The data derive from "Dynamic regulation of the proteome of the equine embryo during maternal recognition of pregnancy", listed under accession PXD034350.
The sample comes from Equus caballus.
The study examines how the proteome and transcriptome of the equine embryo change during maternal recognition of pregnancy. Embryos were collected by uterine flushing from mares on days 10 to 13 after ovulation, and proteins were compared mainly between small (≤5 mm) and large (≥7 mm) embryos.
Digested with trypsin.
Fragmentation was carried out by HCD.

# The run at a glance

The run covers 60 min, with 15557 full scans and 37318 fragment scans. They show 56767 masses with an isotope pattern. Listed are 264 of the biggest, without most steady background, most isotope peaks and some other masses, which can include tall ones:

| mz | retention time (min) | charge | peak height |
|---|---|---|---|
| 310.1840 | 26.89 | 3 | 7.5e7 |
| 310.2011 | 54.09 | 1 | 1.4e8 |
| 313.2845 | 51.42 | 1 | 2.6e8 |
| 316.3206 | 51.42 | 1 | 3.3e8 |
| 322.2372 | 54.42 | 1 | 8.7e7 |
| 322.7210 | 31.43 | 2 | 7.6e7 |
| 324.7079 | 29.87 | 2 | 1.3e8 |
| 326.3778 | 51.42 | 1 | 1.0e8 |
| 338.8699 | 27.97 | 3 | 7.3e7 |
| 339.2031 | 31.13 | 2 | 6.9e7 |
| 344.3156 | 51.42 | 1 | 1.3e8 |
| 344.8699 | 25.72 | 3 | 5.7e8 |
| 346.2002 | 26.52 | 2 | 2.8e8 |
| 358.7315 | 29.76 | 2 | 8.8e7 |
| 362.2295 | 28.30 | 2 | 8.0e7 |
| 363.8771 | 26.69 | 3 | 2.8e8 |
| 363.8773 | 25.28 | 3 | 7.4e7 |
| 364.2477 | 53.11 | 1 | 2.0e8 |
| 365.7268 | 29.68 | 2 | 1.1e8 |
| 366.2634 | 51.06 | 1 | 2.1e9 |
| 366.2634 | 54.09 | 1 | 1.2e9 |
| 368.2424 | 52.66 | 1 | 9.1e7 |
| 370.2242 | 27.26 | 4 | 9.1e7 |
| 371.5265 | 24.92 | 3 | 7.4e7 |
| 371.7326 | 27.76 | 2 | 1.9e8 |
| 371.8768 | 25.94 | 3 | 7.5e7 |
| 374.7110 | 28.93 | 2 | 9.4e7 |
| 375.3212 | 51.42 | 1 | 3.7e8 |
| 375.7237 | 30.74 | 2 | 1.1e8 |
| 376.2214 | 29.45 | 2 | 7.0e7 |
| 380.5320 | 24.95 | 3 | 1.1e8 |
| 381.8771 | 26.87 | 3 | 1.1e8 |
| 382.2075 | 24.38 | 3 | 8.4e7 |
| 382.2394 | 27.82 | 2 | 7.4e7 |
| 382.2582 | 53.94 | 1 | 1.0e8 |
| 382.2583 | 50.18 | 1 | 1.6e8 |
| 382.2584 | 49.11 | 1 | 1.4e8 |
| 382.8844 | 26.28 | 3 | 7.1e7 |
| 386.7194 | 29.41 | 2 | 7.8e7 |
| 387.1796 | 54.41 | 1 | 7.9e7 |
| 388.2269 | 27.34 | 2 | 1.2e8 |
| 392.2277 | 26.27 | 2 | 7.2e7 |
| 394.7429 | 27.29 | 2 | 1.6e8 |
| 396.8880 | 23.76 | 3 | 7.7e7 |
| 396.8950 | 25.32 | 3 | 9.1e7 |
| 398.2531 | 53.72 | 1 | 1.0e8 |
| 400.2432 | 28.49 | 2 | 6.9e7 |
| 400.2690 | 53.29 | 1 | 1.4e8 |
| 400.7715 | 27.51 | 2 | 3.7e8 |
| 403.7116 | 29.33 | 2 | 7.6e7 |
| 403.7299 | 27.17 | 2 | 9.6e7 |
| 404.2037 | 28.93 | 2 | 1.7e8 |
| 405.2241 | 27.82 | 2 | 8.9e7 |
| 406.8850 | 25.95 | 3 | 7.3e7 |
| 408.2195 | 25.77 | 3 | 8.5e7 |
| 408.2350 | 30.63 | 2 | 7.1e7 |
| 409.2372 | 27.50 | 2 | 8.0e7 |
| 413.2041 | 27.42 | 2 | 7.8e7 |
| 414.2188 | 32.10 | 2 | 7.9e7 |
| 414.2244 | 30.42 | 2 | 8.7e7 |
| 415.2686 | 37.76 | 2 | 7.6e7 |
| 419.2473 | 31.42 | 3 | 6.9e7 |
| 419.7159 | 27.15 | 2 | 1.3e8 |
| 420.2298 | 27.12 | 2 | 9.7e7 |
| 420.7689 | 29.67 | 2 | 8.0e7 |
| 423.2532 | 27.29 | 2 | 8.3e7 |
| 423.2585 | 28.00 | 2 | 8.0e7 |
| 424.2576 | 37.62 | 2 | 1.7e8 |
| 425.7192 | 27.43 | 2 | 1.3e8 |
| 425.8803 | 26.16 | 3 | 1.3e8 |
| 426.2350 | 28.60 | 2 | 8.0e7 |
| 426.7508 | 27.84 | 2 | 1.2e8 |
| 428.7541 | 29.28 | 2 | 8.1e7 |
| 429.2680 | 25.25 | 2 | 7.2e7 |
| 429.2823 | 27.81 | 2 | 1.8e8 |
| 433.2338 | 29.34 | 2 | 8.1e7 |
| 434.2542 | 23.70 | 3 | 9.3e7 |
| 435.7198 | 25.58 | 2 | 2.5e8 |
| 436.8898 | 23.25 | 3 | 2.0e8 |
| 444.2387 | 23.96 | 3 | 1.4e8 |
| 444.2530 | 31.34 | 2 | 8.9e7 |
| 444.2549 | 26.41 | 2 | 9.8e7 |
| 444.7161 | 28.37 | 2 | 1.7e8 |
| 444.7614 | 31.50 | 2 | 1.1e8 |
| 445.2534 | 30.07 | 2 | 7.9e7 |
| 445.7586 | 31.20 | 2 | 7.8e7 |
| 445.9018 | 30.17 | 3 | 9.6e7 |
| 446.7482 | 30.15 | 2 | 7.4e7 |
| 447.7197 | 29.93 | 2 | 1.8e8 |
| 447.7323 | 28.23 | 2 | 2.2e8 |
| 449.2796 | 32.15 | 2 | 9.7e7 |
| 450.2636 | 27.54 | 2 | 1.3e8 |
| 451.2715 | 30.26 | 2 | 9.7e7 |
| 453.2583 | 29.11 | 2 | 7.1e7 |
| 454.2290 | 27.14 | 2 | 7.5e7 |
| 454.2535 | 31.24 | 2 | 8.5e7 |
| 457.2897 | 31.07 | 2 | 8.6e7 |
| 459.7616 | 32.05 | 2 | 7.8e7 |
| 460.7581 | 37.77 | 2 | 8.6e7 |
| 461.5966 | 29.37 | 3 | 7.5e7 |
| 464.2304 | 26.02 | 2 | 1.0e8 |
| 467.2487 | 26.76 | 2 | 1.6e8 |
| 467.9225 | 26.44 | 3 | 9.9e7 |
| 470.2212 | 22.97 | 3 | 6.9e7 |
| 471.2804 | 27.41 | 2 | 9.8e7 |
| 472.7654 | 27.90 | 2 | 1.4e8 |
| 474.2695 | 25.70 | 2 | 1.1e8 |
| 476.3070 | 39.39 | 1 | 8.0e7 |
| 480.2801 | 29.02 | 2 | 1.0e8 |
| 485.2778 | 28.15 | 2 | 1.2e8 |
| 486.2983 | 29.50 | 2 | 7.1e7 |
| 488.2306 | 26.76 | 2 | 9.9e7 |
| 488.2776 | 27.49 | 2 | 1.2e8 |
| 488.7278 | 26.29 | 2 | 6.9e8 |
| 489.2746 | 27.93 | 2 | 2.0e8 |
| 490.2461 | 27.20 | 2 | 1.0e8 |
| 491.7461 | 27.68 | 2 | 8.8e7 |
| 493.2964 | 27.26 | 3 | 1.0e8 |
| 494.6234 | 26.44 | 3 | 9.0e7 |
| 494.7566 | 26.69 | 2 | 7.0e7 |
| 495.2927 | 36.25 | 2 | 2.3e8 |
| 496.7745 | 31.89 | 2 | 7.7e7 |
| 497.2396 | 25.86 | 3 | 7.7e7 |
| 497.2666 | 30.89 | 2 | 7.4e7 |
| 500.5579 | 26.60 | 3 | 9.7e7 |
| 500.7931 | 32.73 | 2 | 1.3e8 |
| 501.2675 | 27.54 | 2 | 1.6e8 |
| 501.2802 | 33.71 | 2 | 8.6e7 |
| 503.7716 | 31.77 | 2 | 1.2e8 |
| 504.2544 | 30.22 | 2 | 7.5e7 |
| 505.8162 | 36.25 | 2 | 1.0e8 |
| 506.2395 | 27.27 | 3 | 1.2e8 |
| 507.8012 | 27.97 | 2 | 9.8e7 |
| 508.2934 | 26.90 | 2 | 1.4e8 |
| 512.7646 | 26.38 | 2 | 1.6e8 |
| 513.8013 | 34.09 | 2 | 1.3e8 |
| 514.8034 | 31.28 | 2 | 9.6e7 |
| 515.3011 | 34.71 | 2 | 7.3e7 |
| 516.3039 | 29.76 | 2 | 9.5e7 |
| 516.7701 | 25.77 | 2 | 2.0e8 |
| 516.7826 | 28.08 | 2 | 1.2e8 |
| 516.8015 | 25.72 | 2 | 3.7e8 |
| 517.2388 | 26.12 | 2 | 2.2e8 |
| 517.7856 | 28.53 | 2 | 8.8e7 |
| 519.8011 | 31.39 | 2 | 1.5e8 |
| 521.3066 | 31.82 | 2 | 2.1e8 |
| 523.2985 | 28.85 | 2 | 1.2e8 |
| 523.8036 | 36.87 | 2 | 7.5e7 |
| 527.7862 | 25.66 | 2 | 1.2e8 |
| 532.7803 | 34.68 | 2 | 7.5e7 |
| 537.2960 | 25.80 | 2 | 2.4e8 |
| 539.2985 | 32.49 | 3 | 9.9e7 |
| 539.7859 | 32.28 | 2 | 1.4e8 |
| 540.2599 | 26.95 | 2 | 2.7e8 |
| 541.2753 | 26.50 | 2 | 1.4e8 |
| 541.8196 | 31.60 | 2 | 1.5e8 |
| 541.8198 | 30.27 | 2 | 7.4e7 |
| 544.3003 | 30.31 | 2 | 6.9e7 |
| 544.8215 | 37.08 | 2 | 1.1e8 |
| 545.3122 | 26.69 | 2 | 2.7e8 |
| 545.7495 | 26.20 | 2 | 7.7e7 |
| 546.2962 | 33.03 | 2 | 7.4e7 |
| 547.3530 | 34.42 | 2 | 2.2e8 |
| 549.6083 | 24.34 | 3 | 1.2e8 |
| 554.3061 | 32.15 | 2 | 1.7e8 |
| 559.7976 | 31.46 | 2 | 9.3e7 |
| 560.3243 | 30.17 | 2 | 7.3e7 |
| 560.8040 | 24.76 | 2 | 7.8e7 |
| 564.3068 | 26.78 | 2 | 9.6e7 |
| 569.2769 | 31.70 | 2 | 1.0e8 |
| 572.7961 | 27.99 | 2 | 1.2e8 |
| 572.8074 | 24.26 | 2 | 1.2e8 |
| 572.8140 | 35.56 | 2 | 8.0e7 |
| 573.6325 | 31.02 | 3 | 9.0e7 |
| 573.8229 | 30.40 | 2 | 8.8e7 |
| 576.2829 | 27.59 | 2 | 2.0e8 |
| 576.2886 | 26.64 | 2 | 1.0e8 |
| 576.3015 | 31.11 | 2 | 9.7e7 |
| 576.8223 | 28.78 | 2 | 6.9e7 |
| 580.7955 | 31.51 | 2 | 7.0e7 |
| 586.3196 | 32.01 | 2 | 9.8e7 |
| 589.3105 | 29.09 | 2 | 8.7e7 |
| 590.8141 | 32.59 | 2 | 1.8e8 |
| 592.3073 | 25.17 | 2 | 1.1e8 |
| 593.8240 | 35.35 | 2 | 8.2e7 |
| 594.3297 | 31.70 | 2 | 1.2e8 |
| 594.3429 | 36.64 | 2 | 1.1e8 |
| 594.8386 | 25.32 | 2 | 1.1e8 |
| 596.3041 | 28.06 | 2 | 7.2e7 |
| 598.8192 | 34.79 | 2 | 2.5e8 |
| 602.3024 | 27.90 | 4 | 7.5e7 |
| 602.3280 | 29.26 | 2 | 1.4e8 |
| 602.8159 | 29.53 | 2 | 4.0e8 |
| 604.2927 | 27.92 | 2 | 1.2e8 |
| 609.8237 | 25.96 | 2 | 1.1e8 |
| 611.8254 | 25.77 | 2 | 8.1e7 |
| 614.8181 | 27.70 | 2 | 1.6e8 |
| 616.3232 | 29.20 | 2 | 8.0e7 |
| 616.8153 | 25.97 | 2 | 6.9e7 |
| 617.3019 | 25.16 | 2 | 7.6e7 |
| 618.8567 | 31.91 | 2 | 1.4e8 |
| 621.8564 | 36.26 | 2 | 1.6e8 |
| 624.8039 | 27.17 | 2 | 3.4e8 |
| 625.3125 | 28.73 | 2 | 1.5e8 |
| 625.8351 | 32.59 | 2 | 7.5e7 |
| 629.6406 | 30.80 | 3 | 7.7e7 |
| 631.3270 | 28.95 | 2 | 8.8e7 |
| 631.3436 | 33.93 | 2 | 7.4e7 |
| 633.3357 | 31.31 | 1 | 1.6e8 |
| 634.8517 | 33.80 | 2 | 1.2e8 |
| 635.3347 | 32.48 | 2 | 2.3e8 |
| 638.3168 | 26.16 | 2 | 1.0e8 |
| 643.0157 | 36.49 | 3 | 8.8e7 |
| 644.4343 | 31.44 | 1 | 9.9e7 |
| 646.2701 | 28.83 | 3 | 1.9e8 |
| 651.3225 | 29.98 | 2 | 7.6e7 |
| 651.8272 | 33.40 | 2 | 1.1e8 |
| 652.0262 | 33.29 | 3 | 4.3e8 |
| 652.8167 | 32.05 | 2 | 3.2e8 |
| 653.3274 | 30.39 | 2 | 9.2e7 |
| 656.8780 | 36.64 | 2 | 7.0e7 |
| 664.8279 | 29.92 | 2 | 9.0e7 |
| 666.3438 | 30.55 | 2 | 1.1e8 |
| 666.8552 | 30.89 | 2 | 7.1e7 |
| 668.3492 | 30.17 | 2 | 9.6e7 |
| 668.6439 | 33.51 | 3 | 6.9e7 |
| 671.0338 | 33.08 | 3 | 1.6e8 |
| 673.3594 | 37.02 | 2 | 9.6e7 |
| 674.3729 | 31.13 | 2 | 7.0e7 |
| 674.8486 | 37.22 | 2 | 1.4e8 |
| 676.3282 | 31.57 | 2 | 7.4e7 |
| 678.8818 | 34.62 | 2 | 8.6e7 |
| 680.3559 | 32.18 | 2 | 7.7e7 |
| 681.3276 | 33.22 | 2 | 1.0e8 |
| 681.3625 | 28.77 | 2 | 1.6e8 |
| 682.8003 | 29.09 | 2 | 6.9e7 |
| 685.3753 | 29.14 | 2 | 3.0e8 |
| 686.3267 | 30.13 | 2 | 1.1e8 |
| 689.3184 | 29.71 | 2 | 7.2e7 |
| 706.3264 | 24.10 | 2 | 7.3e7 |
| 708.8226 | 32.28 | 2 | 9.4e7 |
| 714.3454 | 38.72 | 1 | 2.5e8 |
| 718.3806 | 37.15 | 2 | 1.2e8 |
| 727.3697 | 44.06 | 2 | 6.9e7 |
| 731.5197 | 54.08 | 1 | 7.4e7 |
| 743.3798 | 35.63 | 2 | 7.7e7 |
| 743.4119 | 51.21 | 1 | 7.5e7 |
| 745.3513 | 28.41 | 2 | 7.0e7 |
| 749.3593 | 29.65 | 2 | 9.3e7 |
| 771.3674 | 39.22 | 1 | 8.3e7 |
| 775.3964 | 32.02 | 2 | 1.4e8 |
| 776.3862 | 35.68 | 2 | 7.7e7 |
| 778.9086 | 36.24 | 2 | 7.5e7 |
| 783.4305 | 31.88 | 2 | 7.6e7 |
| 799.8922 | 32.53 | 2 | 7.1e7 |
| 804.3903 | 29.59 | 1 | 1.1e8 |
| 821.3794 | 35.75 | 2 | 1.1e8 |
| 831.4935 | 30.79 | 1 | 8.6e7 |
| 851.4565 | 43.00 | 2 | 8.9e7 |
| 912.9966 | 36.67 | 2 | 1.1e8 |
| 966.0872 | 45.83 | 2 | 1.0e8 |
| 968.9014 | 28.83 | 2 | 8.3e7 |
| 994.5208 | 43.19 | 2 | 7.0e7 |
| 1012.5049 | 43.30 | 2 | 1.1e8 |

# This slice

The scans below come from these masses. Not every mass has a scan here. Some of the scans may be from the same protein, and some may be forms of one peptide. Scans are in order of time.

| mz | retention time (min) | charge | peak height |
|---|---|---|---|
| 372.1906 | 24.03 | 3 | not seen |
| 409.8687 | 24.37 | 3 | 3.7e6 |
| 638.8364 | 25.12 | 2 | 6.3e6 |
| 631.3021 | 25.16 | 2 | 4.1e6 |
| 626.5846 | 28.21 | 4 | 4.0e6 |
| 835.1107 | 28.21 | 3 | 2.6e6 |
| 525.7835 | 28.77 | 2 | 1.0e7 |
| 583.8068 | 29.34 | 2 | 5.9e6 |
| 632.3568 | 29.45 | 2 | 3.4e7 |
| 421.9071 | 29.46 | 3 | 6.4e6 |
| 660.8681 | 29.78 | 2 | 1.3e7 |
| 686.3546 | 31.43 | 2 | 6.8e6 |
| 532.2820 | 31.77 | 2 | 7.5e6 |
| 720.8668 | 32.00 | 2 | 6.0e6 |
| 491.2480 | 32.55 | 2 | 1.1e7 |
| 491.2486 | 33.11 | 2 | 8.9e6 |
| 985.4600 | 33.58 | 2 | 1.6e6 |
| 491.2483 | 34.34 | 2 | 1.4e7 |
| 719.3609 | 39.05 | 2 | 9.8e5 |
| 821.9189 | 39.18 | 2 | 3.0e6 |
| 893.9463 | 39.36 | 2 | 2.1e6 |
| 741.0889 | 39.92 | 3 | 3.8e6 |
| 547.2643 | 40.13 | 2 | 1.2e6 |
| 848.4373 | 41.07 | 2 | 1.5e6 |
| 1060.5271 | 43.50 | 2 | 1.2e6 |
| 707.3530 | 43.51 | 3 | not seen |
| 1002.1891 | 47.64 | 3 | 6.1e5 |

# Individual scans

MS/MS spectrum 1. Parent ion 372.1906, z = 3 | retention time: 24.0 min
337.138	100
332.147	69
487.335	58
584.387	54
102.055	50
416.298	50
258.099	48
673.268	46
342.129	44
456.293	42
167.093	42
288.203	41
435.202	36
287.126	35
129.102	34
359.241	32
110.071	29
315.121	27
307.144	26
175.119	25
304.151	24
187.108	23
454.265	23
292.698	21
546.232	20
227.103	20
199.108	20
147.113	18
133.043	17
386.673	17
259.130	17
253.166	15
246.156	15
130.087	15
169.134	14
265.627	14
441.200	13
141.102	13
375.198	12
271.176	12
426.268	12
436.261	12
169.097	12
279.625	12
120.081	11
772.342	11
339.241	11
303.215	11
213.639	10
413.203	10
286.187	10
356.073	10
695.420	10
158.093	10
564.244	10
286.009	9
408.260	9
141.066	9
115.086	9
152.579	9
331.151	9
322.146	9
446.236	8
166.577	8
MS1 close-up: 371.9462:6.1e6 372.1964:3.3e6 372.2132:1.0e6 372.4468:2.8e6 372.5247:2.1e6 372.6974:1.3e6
Annotation: no ion series assigned
Putative peptide: none found

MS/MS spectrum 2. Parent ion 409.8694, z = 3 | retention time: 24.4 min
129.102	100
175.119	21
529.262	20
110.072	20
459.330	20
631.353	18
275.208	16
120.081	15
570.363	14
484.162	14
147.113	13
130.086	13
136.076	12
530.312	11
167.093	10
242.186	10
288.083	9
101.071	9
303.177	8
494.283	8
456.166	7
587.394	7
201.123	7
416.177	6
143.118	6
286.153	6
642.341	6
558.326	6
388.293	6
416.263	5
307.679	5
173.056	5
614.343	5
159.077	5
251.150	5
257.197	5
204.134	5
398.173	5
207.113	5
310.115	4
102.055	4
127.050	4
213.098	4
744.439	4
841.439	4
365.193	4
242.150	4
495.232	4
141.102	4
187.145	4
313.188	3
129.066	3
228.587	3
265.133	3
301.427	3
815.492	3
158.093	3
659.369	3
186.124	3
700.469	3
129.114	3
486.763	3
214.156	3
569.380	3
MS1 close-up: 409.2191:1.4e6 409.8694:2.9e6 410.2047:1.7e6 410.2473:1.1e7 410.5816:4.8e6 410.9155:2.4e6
Annotation: y1 +R (175.119) | y2 +Q (303.177) | y3 +I (416.263) | y5 +TN (631.353) | y6 +L (744.439) | b4 (484.162) | y1-NH3 (158.093) | y2-NH3 (286.153) | a4 (456.166) | Imm-Q (101.071) | Imm-H (110.072) | Imm-R (129.114)
Putative peptide: (carb)-MGDHLTNIQR (prob. 0.85)

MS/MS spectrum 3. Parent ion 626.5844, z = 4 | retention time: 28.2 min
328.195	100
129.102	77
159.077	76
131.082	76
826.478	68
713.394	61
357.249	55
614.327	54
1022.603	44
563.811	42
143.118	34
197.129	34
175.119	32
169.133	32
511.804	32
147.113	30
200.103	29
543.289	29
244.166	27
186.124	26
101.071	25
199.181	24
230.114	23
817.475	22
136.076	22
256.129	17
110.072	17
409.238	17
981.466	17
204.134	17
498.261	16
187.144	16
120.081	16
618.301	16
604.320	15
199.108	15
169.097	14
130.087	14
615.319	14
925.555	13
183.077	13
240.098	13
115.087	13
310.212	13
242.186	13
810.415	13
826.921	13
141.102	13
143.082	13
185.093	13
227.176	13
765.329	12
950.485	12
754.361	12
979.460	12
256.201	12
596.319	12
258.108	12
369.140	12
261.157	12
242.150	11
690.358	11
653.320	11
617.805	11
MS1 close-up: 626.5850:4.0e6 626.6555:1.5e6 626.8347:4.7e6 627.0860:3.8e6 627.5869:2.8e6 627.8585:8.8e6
Annotation: y1 +K (147.113) | y5 (543.289) | y6 +A (614.327) | y7 +V (713.394) | y8 +I (826.478) | y9 +V (925.555) | y10 +P (1022.603) | y10^2 (511.804) | b2 +SA (159.077) | b3 +A (230.114) | y1-H2O (129.102) | y1-NH3 (130.087) | y6-H2O (596.319) | a2 (131.082) | int(PAS) (256.129) | int(PVI) (310.212) | Imm-Q (101.071) | Imm-H (110.072)
Putative peptide: SAAQQELDGKPASPTPVIVASHTAK (prob. 0.90)

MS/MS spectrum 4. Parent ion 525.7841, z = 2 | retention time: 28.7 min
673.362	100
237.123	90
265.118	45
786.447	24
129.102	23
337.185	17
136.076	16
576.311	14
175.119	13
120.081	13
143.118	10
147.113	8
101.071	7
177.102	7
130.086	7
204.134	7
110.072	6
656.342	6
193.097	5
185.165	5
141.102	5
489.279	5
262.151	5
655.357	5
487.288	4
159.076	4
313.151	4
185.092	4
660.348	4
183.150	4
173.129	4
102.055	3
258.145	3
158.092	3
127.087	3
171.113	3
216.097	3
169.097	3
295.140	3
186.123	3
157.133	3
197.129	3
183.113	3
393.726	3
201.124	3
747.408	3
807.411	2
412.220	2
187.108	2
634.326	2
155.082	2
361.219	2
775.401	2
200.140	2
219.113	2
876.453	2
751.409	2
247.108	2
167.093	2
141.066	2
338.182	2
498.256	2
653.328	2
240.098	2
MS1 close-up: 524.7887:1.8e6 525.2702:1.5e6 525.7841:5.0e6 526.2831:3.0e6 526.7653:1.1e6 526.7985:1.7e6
Annotation: y1 +R (175.119) | y2 +S (262.151) | y3 +V (361.219) | y4 +Q (489.279) | y5 +S (576.311) | y6 +P (673.362) | y6^2 (337.185) | y7 +L (786.447) | y7^2 (393.726) | b2 +TY (265.118) | b8 (876.453) | y1-NH3 (158.092) | y6-H2O (655.357) | y6-NH3 (656.342) | b2-H2O (247.108) | a2 (237.123) | int(VS-H2O) (169.097) | int(PS) (185.092) | int(VS) (187.108) | int(SQ) (216.097) | int(PSQ-H2O) (295.140) | int(PSQ) (313.151) | int(PSQV) (412.220) | Imm-Q (101.071) | Imm-Y (136.076)
Putative peptide: TYLPSQVSR (prob. 0.99)

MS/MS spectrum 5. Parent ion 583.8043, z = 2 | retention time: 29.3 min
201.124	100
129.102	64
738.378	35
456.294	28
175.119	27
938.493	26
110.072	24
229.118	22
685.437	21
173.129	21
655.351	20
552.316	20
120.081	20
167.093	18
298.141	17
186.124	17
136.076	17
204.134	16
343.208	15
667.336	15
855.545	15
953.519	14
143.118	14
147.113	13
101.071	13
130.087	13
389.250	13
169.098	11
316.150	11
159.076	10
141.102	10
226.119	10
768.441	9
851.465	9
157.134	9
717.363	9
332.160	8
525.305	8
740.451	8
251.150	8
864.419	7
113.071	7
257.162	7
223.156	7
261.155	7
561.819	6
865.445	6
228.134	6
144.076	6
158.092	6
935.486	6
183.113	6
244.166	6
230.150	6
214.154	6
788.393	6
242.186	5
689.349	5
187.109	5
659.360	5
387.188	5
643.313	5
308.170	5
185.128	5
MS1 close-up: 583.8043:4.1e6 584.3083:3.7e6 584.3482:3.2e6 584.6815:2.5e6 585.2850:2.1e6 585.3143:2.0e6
Annotation: y1 +K (147.113) | y2 +G (204.134) | y3 +K(cam) (389.250) | y4 +Y (552.316) | y5 +D (667.336) | y6 +A (738.378) | y7 +L (851.465) | y8 +S (938.493) | b2 +DI (229.118) | b3 +S (316.150) | y1-H2O (129.102) | y1-NH3 (130.087) | y2-H2O (186.124) | y2-NH3 (187.109) | b3-H2O (298.141) | a2 (201.124) | int(SLAD) (387.188) | Imm-Y (136.076)
Putative peptide: DISLADYK(cam)GK (prob. 0.75)

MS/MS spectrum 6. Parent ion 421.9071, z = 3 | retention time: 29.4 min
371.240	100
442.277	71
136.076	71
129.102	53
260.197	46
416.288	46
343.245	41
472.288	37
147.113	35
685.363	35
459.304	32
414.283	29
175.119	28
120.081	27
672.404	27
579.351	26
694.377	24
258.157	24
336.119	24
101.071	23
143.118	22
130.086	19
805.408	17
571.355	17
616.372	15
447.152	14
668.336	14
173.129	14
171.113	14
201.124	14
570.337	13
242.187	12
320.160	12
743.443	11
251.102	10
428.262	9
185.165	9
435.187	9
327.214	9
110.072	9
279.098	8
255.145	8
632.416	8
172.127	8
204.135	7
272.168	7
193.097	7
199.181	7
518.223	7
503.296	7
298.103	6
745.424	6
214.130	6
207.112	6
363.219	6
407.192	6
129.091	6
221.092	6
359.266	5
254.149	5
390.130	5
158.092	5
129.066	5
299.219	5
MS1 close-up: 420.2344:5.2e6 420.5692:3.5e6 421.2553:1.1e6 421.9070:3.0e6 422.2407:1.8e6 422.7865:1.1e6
Annotation: y1 +K (147.113) | y2 +L (260.197) | y3 +V (359.266) | y4 +G (416.288) | y5 +Y (579.351) | y6 +D (694.377) | b2 +RT (258.157) | b3 +I (371.240) | b4 +A (442.277) | b5 +Q (570.337) | b6 +D (685.363) | y1-H2O (129.102) | y1-NH3 (130.086) | y2-H2O (242.187) | y7-NH3 (805.408) | b6-NH3 (668.336) | a3 (343.245) | a4 (414.283) | int(YG-CO) (193.097) | int(YG) (221.092) | int(DY-CO) (251.102) | int(DY) (279.098) | int(YGV) (320.160) | int(DYG) (336.119) | int(DYGV) (435.187) | Imm-Q (101.071) | Imm-Y (136.076)
Putative peptide: RTIAQDYGVLK (prob. 0.99)

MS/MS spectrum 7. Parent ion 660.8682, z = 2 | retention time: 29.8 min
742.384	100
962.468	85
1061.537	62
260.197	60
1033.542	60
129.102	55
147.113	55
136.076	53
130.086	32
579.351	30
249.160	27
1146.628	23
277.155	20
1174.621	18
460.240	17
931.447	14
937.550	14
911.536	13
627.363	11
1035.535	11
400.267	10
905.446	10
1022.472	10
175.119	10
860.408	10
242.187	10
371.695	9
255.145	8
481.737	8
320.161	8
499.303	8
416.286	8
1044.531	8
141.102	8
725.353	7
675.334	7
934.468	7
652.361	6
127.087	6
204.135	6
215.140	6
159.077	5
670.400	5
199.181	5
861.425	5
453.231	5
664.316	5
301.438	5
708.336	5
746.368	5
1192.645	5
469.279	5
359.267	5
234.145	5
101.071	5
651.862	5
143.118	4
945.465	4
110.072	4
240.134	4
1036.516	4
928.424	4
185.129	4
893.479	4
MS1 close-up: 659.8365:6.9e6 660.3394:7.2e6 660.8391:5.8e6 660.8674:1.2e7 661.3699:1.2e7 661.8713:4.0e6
Annotation: y1 +K (147.113) | y2 +L (260.197) | y3 +V (359.267) | y4 +G (416.286) | y5 +Y (579.351) | y8 +AQD (893.479) | b4 (499.303) | b5 +Q (627.363) | b6 +D (742.384) | b6^2 (371.695) | b7 +Y (905.446) | b7^2 (453.231) | b8 +G (962.468) | b8^2 (481.737) | b9 +V (1061.537) | b10 +L (1174.621) | y1-H2O (129.102) | y1-NH3 (130.086) | y2-H2O (242.187) | b6-NH3 (725.353) | a3 (400.267) | a8 (934.468) | a9 (1033.542) | a10 (1146.628) | precursor-H2O^2 (651.862) | int(IA) (185.129) | int(TI) (215.140) | int(YGV) (320.161) | Imm-Q (101.071) | Imm-Y (136.076) | precursor-H2O^2 13C (652.361)
Putative peptide: (cam)-RTIAQDYGVLK (prob. 0.35)

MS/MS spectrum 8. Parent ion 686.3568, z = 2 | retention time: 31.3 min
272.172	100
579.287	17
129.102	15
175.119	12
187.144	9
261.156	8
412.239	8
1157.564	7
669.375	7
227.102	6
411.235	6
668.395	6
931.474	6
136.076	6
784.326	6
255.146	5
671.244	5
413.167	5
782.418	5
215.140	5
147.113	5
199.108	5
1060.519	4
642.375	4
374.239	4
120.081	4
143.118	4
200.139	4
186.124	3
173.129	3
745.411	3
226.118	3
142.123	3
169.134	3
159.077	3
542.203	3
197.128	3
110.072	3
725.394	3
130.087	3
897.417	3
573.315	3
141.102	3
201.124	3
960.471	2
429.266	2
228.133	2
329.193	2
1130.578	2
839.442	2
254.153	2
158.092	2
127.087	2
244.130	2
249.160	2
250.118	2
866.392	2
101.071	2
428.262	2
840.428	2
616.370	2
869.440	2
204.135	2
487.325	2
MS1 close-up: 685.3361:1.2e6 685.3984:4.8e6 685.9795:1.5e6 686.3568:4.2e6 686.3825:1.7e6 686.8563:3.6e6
Annotation: y1 +K (147.113) | y2 +N (261.156) | y3 +L (374.239) | y4 +I (487.325) | y5 +E (616.370) | y6 +E (745.411) | y7 +E(cam) (931.474) | y8 +E (1060.519) | y9 +P (1157.564) | y9^2 (579.287) | b2 +LT (215.140) | y1-H2O (129.102) | y1-NH3 (130.087) | y2-NH3 (244.130) | b2-H2O (197.128) | a2 (187.144) | int(PEE(cam)) (413.167)
Putative peptide: LTPEE(cam)EEILNK (prob. 0.70)

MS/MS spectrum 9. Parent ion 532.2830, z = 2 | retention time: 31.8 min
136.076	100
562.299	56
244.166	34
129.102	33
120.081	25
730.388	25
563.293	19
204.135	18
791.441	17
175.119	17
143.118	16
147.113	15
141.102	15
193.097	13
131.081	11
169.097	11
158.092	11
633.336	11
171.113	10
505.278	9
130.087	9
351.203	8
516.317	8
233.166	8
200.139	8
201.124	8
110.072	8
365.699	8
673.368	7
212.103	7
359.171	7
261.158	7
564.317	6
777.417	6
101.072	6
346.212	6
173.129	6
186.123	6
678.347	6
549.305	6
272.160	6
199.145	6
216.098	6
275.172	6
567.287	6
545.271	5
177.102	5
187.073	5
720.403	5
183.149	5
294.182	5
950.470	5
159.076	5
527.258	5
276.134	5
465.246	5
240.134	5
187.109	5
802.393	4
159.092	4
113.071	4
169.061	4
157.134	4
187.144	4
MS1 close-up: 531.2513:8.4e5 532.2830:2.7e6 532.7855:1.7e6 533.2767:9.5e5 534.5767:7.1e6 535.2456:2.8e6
Annotation: no ion series assigned
Putative peptide: none found

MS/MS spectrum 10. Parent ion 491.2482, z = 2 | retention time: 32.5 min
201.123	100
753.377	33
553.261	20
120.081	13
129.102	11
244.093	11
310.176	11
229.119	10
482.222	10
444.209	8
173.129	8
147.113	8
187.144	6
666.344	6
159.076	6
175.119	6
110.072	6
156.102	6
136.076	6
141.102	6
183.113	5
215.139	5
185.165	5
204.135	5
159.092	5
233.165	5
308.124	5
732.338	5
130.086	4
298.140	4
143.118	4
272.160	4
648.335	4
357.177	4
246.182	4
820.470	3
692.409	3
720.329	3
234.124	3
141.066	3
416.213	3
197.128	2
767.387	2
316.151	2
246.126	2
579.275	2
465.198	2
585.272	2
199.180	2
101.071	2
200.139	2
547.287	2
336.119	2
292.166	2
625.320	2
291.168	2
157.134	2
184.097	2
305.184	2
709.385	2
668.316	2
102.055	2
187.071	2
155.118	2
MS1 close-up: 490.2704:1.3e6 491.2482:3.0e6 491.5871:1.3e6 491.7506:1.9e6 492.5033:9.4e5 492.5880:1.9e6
Annotation: y1 +K (147.113) | y2 +Y (310.176) | y3 +D(cam) (482.222) | y4 +A (553.261) | y5 +L (666.344) | y6 +S (753.377) | b2 +DI (229.119) | b3 +S (316.151) | y1-H2O (129.102) | y1-NH3 (130.086) | y2-H2O (292.166) | y3-NH3 (465.198) | y5-H2O (648.335) | b3-H2O (298.140) | a2 (201.123) | int(AD(cam)) (244.093) | int(SLA) (272.160) | int(D(cam)Y-CO) (308.124) | int(D(cam)Y) (336.119) | int(LAD(cam)) (357.177) | int(SLAD(cam)) (444.209) | Imm-Y (136.076)
Putative peptide: DISLAD(cam)YK (prob. 0.90)

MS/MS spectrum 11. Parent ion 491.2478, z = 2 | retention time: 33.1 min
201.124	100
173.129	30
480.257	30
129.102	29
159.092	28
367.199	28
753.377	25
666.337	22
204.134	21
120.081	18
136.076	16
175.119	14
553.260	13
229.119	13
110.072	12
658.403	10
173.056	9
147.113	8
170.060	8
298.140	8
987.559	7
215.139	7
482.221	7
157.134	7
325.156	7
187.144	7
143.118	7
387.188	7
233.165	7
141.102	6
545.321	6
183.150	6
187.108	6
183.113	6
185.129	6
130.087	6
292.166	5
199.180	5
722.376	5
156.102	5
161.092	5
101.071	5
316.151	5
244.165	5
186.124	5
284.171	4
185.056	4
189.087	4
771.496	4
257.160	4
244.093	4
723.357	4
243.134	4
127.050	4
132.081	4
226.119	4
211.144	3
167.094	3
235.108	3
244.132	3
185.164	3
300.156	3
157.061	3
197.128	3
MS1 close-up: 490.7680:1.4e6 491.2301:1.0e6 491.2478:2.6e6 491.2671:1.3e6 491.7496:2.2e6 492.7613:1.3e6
Annotation: y1 +K(cam) (204.134) | y2 +Y (367.199) | y3 +D (482.221) | y4 +A (553.260) | y5 +L (666.337) | y6 +S (753.377) | b2 +DI (229.119) | b3 +S (316.151) | y1-H2O (186.124) | y1-NH3 (187.108) | b3-H2O (298.140) | a2 (201.124) | int(LAD) (300.156) | int(SLAD) (387.188) | Imm-Y (136.076)
Putative peptide: DISLADYK(cam) (prob. 0.35) / DISLAD(cam)YK (prob. 0.30)

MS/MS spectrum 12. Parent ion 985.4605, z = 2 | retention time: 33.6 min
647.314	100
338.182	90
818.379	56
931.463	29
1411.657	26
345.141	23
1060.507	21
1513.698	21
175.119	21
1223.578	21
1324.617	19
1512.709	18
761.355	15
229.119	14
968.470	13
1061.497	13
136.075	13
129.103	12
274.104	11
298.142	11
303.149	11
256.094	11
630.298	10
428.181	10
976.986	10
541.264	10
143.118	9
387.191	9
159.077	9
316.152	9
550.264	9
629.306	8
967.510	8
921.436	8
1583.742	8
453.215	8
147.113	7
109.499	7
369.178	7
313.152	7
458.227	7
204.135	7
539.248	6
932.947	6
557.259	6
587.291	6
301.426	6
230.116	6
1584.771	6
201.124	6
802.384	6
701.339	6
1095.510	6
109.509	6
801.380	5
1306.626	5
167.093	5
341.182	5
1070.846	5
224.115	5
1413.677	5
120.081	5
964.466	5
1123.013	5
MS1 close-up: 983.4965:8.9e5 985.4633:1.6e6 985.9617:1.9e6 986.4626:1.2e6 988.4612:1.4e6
Annotation: y1 +R (175.119) | y2 +Y (338.182) | y3 +D (453.215) | y4 +P (550.264) | y5 +P (647.314) | y6 +N (761.355) | y7 +G (818.379) | y8 +I (931.463) | y9 +E (1060.507) | y10 +Y (1223.578) | y11 +T (1324.617) | y12 +S (1411.657) | y13 +T (1512.709) | y14 +A (1583.742) | b2 +ID (229.119) | b3 +S (316.152) | b4 +A (387.191) | b5 +A (458.227) | y5-H2O (629.306) | y5-NH3 (630.298) | y11-H2O (1306.626) | b3-H2O (298.142) | b4-H2O (369.178) | b6-H2O (541.264) | a2 (201.124) | int(SA) (159.077) | int(SAA) (230.116) | int(DSA-H2O) (256.094) | int(DSA) (274.104) | int(DSAA) (345.141) | Imm-Y (136.075)
Putative peptide: IDSAATSTYEIGNPPDYR (prob. 0.99)

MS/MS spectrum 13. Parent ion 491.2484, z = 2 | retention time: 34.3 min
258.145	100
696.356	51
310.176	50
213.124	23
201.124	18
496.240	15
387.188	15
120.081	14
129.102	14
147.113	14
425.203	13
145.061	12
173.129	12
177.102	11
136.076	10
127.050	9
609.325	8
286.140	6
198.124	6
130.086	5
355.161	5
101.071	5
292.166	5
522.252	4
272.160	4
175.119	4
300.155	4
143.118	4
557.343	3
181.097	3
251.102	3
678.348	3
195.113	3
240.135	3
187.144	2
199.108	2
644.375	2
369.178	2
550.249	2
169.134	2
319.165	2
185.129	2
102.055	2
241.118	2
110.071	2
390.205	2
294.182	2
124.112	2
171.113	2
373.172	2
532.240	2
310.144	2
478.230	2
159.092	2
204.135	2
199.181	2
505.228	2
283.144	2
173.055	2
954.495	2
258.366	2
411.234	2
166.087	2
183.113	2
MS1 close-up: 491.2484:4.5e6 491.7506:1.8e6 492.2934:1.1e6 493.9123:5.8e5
Annotation: y1 +K (147.113) | y2 +Y (310.176) | y3 +D (425.203) | y4 +A (496.240) | y5 +L (609.325) | y6 +S (696.356) | b1 +(cam)-D (173.055) | b2 +I (286.140) | b3 +S (373.172) | y1-H2O (129.102) | y1-NH3 (130.086) | y2-H2O (292.166) | y4-H2O (478.230) | y6-H2O (678.348) | b3-H2O (355.161) | a1 (145.061) | a2 (258.145) | int(IS-CO) (173.129) | int(IS-H2O) (183.113) | int(LA) (185.129) | int(IS) (201.124) | int(SLA) (272.160) | int(LAD) (300.155) | int(SLAD) (387.188) | Imm-Y (136.076)
Putative peptide: (cam)-DISLADYK (prob. 0.70) / D(cam)ISLADYK (prob. 0.20)

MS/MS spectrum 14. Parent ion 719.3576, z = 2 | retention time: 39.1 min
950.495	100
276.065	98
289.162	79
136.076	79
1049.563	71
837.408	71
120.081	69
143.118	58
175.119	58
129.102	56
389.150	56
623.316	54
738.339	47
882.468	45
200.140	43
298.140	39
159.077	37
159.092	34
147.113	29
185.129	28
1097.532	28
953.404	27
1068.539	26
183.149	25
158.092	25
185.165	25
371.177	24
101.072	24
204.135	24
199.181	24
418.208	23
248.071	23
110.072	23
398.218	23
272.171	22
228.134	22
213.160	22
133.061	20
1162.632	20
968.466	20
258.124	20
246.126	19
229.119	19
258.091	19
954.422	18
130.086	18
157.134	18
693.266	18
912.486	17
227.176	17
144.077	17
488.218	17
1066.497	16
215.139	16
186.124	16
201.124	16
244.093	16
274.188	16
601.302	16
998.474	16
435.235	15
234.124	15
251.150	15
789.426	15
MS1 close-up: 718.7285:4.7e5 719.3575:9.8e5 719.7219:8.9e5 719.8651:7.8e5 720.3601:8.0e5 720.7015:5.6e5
Annotation: y1 +R (175.119) | y3 +PY (435.235) | y5 +ST (623.316) | y6 +D (738.339) | y7 +V (837.408) | y8 +L (950.495) | y9 +V (1049.563) | b2 +N(deam)C(cam) (276.065) | b3 +I (389.150) | b4 +V (488.218) | b5 +L (601.302) | y1-NH3 (158.092) | y3-NH3 (418.208) | a2 (248.071) | Imm-Y (136.076)
Putative peptide: N(deam)C(cam)IVLVDSTPYR (prob. 0.99)

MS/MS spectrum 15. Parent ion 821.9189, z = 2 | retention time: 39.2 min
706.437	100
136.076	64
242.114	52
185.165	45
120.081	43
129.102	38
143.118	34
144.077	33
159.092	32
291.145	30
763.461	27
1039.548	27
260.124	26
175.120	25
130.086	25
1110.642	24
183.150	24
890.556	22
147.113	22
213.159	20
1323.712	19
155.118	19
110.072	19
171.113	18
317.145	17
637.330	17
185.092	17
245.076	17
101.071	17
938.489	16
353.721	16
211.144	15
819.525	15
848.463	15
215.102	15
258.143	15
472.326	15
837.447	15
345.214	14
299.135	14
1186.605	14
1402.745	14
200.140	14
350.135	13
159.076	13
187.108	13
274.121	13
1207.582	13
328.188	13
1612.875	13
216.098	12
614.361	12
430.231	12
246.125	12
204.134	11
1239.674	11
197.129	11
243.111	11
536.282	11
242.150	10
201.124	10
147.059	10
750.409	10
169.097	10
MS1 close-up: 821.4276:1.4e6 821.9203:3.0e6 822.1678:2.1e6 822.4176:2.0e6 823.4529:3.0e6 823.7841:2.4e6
Annotation: y1 +K (147.113) | y4 +NFQ (536.282) | y5 +T (637.330) | y6 +L (750.409) | y7 +S (837.447) | y8 +T (938.489) | y9 +T (1039.548) | y10 +F (1186.605) | b2 +LV (213.159) | b3 +D (328.188) | y1-H2O (129.102) | y1-NH3 (130.086) | y2-NH3 (258.143) | a2 (185.165) | Imm-Q (101.071) | Imm-F (120.081)
Putative peptide: LVDEFTTSLTNFQK (prob. 0.99)

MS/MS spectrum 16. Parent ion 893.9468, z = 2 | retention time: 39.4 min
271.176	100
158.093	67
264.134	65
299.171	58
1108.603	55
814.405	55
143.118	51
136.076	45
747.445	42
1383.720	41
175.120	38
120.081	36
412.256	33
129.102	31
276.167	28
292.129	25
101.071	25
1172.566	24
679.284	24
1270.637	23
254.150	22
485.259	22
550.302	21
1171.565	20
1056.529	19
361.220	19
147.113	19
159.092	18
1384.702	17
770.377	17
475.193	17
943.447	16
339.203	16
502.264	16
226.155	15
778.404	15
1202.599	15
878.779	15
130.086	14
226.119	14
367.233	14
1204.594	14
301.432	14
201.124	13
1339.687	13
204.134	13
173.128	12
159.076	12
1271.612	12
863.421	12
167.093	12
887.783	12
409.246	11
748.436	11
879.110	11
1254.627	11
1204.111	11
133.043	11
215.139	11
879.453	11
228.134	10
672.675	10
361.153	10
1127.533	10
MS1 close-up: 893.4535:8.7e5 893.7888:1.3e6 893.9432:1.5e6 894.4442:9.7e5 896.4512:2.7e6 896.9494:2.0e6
Annotation: y1 +K (147.113) | y3 +YV (409.246) | y6 +PQL (747.445) | y9 +PTY (1108.603) | b2 +(cam)-AY (292.129) | b5 +SNW (679.284) | y1-H2O (129.102) | y1-NH3 (130.086) | b3-H2O (361.153) | b4-H2O (475.193) | a1 (101.071) | a2 (264.134) | int(PQL) (339.203) | int(YPQL) (502.264) | Imm-Y (136.076) | Imm-W (159.092)
Putative peptide: (cam)-AYSNWPTYPQLYVK (prob. 0.40)

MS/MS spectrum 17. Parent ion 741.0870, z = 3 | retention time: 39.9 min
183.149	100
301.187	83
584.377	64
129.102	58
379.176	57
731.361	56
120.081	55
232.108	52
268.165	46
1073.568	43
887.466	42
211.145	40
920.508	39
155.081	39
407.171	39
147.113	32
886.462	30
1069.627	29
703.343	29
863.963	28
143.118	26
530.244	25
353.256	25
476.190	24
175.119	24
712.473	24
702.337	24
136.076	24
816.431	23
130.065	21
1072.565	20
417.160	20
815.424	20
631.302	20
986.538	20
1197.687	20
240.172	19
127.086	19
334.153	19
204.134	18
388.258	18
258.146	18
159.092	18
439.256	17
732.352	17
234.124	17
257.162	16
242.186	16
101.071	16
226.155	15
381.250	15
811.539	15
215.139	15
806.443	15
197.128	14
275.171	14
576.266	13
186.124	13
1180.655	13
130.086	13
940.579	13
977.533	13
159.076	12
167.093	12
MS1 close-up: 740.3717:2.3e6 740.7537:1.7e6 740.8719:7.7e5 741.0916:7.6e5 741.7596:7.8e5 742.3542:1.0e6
Annotation: y1 +K (147.113) | y2 +Q (275.171) | y3 +L (388.258) | y5 +PV (584.377) | y6 +K (712.473) | y7 +V (811.539) | y8 +E (940.579) | y9 +E (1069.627) | y10 +Q (1197.687) | y14^2 (806.443) | y15^2 +D (863.963) | y16^2 +L (920.508) | b3 +IGP (268.165) | b4 +I (381.250) | y1-H2O (129.102) | y1-NH3 (130.086) | y2-H2O (257.162) | y2-NH3 (258.146) | y10-NH3 (1180.655) | a2 (143.118) | a3 (240.172) | a4 (353.256) | int(DTEA) (417.160) | int(PILD) (439.256) | Imm-Q (101.071)
Putative peptide: IGPILDTEALQEEVKPVLQK at M+1 (prob. 0.98)

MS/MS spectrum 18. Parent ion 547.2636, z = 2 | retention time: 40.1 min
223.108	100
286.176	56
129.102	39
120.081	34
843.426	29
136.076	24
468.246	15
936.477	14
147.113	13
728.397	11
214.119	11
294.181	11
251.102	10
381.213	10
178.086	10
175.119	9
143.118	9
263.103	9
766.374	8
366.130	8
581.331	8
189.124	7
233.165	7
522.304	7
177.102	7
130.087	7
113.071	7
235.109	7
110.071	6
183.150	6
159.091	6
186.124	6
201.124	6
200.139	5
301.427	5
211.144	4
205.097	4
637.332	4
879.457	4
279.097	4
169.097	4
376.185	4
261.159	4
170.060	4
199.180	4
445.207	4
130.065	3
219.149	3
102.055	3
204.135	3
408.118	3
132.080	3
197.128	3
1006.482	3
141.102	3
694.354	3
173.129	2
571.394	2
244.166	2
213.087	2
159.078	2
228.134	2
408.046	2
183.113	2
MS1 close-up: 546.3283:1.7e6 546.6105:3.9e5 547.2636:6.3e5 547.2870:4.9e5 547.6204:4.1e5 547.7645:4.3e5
Annotation: y1 +K (147.113) | y2 +F (294.181) | y3 +S (381.213) | y4 +S (468.246) | y5 +L (581.331) | y6 +F (728.397) | y7 +D (843.426) | y8 +Y (1006.482) | b2 +SY (251.102) | b3 +D (366.130) | y1-H2O (129.102) | y1-NH3 (130.087) | a2 (223.108) | int(LS-CO) (173.129) | int(LS-H2O) (183.113) | int(LS) (201.124) | int(FL-CO) (233.165) | int(SF) (235.109) | int(FL) (261.159) | int(DF) (263.103) | int(YD) (279.097) | int(DFL) (376.185) | Imm-F (120.081) | Imm-Y (136.076)
Putative peptide: SYDFLSSFK (prob. 0.99)

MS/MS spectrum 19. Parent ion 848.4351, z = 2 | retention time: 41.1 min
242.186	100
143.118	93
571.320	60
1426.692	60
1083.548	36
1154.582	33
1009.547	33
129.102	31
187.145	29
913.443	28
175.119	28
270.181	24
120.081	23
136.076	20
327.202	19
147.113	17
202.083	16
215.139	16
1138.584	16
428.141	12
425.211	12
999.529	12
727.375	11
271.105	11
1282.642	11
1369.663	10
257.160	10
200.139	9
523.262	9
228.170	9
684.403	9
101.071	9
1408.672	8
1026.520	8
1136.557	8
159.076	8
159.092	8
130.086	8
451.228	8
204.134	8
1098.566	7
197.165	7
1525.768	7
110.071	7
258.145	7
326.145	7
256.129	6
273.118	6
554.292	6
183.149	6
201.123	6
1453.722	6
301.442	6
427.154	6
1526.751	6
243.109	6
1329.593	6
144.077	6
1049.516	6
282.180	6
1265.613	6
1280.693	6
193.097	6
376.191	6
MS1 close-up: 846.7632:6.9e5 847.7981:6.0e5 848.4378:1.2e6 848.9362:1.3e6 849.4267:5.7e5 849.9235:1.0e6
Annotation: y1 +R (175.119) | y3 +FE (451.228) | y5 +YL (727.375) | y7 +GE (913.443) | y8 +L (1026.520) | y9 +G (1083.548) | y10 +A (1154.582) | y11 +Q (1282.642) | y12 +S (1369.663) | y13 +G (1426.692) | y14 +V (1525.768) | b2 +(cam)-LV (270.181) | b3 +G (327.202) | y10-H2O (1136.557) | y11-NH3 (1265.613) | y13-H2O (1408.672) | a1 (143.118) | a2 (242.186) | int(GSQ) (273.118) | Imm-Q (101.071) | Imm-F (120.081) | Imm-Y (136.076)
Putative peptide: (cam)-LVGSQAGLGEYLFER (prob. 0.75)

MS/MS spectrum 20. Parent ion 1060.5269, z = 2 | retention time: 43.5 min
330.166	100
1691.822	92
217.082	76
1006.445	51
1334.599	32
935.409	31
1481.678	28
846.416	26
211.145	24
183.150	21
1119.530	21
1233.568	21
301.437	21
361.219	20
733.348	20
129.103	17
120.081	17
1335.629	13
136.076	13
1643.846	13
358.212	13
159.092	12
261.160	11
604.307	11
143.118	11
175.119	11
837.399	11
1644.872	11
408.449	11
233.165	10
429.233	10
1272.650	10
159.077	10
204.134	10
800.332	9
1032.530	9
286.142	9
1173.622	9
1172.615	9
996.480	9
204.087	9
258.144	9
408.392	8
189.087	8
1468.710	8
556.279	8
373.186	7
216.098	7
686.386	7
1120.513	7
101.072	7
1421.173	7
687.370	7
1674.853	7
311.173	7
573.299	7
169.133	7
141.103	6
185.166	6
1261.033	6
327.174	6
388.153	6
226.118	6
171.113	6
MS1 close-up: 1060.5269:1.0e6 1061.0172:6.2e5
Annotation: y1 +R (175.119) | y3 +SV (361.219) | y5 +QD (604.307) | y6 +E (733.348) | y8 +SD (935.409) | y9 +A (1006.445) | y10 +L (1119.530) | y11 +N (1233.568) | y13 +FT (1481.678) | y15 +PL (1691.822) | y15^2 (846.416) | b2 +SE (217.082) | b3 +I (330.166) | b4 +V (429.233) | a2 (189.087) | int(AS) (159.077) | int(PL-CO) (183.150) | int(PL) (211.145) | int(TN) (216.098) | int(LF-CO) (233.165) | int(LF) (261.160) | int(PLF) (358.212) | int(PLFTN) (573.299) | int(PLFTNL) (686.386) | Imm-Q (101.072) | Imm-F (120.081)
Putative peptide: SEIVPLFTNLASDEQDSVR (prob. 0.99)

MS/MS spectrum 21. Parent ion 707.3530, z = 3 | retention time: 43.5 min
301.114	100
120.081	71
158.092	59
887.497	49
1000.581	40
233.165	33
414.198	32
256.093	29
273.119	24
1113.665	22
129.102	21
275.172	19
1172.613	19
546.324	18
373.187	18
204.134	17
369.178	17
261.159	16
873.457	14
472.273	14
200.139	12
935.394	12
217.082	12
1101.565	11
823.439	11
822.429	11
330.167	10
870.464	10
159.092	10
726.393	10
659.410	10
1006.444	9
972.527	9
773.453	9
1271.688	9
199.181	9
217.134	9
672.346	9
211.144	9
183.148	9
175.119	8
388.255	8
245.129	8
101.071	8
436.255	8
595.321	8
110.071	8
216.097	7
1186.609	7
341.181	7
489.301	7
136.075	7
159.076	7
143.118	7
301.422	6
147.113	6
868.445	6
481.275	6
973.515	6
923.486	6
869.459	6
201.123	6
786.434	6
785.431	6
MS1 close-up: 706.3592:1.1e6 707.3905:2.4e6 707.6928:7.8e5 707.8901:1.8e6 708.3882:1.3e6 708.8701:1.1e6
The same neutral mass as scan 20, at another charge and at about the same time. Shared peaks include that scan's b2, b3, y1 and y9.
Annotation: y1 +R (175.119) | y9 (1006.444) | b2 +SE (217.082) | b3 +I (330.167) | b7 (786.434) | b8 +T (887.497) | y1-NH3 (158.092) | Imm-Q (101.071) | Imm-F (120.081)
Putative peptide: SEIVPLFTNLASDEQDSVR (prob. 0.55)

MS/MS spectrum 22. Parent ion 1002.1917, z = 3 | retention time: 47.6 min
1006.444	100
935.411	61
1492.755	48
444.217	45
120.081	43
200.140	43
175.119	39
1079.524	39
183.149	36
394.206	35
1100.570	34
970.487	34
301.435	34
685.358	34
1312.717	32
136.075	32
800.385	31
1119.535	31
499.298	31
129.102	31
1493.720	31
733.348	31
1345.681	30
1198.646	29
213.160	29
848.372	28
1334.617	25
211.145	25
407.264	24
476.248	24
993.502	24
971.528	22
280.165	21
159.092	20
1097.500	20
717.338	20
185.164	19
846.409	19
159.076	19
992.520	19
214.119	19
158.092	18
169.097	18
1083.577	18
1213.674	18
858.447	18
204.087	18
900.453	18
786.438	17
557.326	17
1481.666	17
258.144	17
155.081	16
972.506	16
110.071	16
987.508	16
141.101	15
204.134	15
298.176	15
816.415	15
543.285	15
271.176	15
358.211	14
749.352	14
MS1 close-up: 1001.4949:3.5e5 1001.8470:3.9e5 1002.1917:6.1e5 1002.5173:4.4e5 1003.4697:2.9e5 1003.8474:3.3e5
Annotation: y1 +R (175.119) | y4 +DSV (476.248) | y6 +EQ (733.348) | y7 +D (848.372) | y8 +S (935.411) | y9 +A (1006.444) | y10 +L (1119.535) | y12 +TN (1334.617) | y13 +F (1481.666) | y15^2 +PL (846.409) | b2 +VL (213.160) | b9 (971.528) | b10 +E (1100.570) | b11 +I (1213.674) | b12 +V (1312.717) | y1-NH3 (158.092) | b10-NH3 (1083.577) | a2 (185.164) | int(PLF) (358.211) | Imm-F (120.081)
Putative peptide: VLELDSVKSEIVPLFTNLASDEQDSVR at M+1 (prob. 0.99)

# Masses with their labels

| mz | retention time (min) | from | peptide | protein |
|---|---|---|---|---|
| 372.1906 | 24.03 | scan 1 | unassigned | - |
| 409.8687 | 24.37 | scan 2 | (carb)-MGDHLTNIQR | FTL |
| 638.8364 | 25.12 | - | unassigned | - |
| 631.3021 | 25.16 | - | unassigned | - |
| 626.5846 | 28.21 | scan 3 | SAAQQELDGKPASPTPVIVASHTAK | COPB2 |
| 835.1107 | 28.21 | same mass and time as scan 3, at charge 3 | SAAQQELDGKPASPTPVIVASHTAK | COPB2 |
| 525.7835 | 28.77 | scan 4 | TYLPSQVSR | COPB2 |
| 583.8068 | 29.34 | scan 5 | DISLADYK(cam)GK (uncertain) | PRDX1, if the peptide is right |
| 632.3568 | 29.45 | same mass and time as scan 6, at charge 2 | RTIAQDYGVLK | PRDX1 |
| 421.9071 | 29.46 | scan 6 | RTIAQDYGVLK | PRDX1 |
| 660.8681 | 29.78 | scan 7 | (cam)-RTIAQDYGVLK (only a guess) | PRDX1, if the peptide is right |
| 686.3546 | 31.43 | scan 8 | LTPEE(cam)EEILNK (uncertain) | RPS8, if the peptide is right |
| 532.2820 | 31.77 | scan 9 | unassigned | - |
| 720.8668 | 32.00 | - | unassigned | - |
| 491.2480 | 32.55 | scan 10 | DISLAD(cam)YK | PRDX1 |
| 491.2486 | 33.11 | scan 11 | DISLADYK(cam) (only a guess) | PRDX1, if the peptide is right |
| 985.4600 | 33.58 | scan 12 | IDSAATSTYEIGNPPDYR | ACP1 |
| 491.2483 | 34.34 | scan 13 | (cam)-DISLADYK (site uncertain) | PRDX1 |
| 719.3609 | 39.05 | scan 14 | N(deam)C(cam)IVLVDSTPYR | RPS8 |
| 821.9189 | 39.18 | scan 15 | LVDEFTTSLTNFQK | STX7 |
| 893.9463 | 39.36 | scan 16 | (cam)-AYSNWPTYPQLYVK (only a guess) | GLRX3, if the peptide is right |
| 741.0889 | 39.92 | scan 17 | IGPILDTEALQEEVKPVLQK at M+1 | PPP2R1B |
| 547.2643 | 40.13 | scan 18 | SYDFLSSFK | SERPINB6 |
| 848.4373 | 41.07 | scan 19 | (cam)-LVGSQAGLGEYLFER (uncertain) | FTL, if the peptide is right |
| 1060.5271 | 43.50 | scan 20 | SEIVPLFTNLASDEQDSVR | PPP2R1B |
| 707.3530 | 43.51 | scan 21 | SEIVPLFTNLASDEQDSVR (uncertain) | PPP2R1B, if the peptide is right |
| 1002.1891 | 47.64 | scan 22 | VLELDSVKSEIVPLFTNLASDEQDSVR at M+1 | PPP2R1B |

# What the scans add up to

- Scans 3 and 4: 2 peptides of Coatomer subunit beta' (COPB2, A0A3Q2HN97). These scans cover residues 792-800 and 879-903 of its 937 residues.
- Scans 6, 10 and 13: 2 peptides of Peroxiredoxin-1 (PRDX1, F6S6J4). These scans cover residues 28-35 and 110-120 of its 199 residues. Scans 5, 7 and 11 may belong here too.
- Scans 17, 20 and 22: 3 peptides of Protein phosphatase 2 scaffold subunit Abeta (PPP2R1B, A0A3Q2I7U7). These scans cover residues 207-233 and 559-578 of its 677 residues. Scan 21 may belong here too.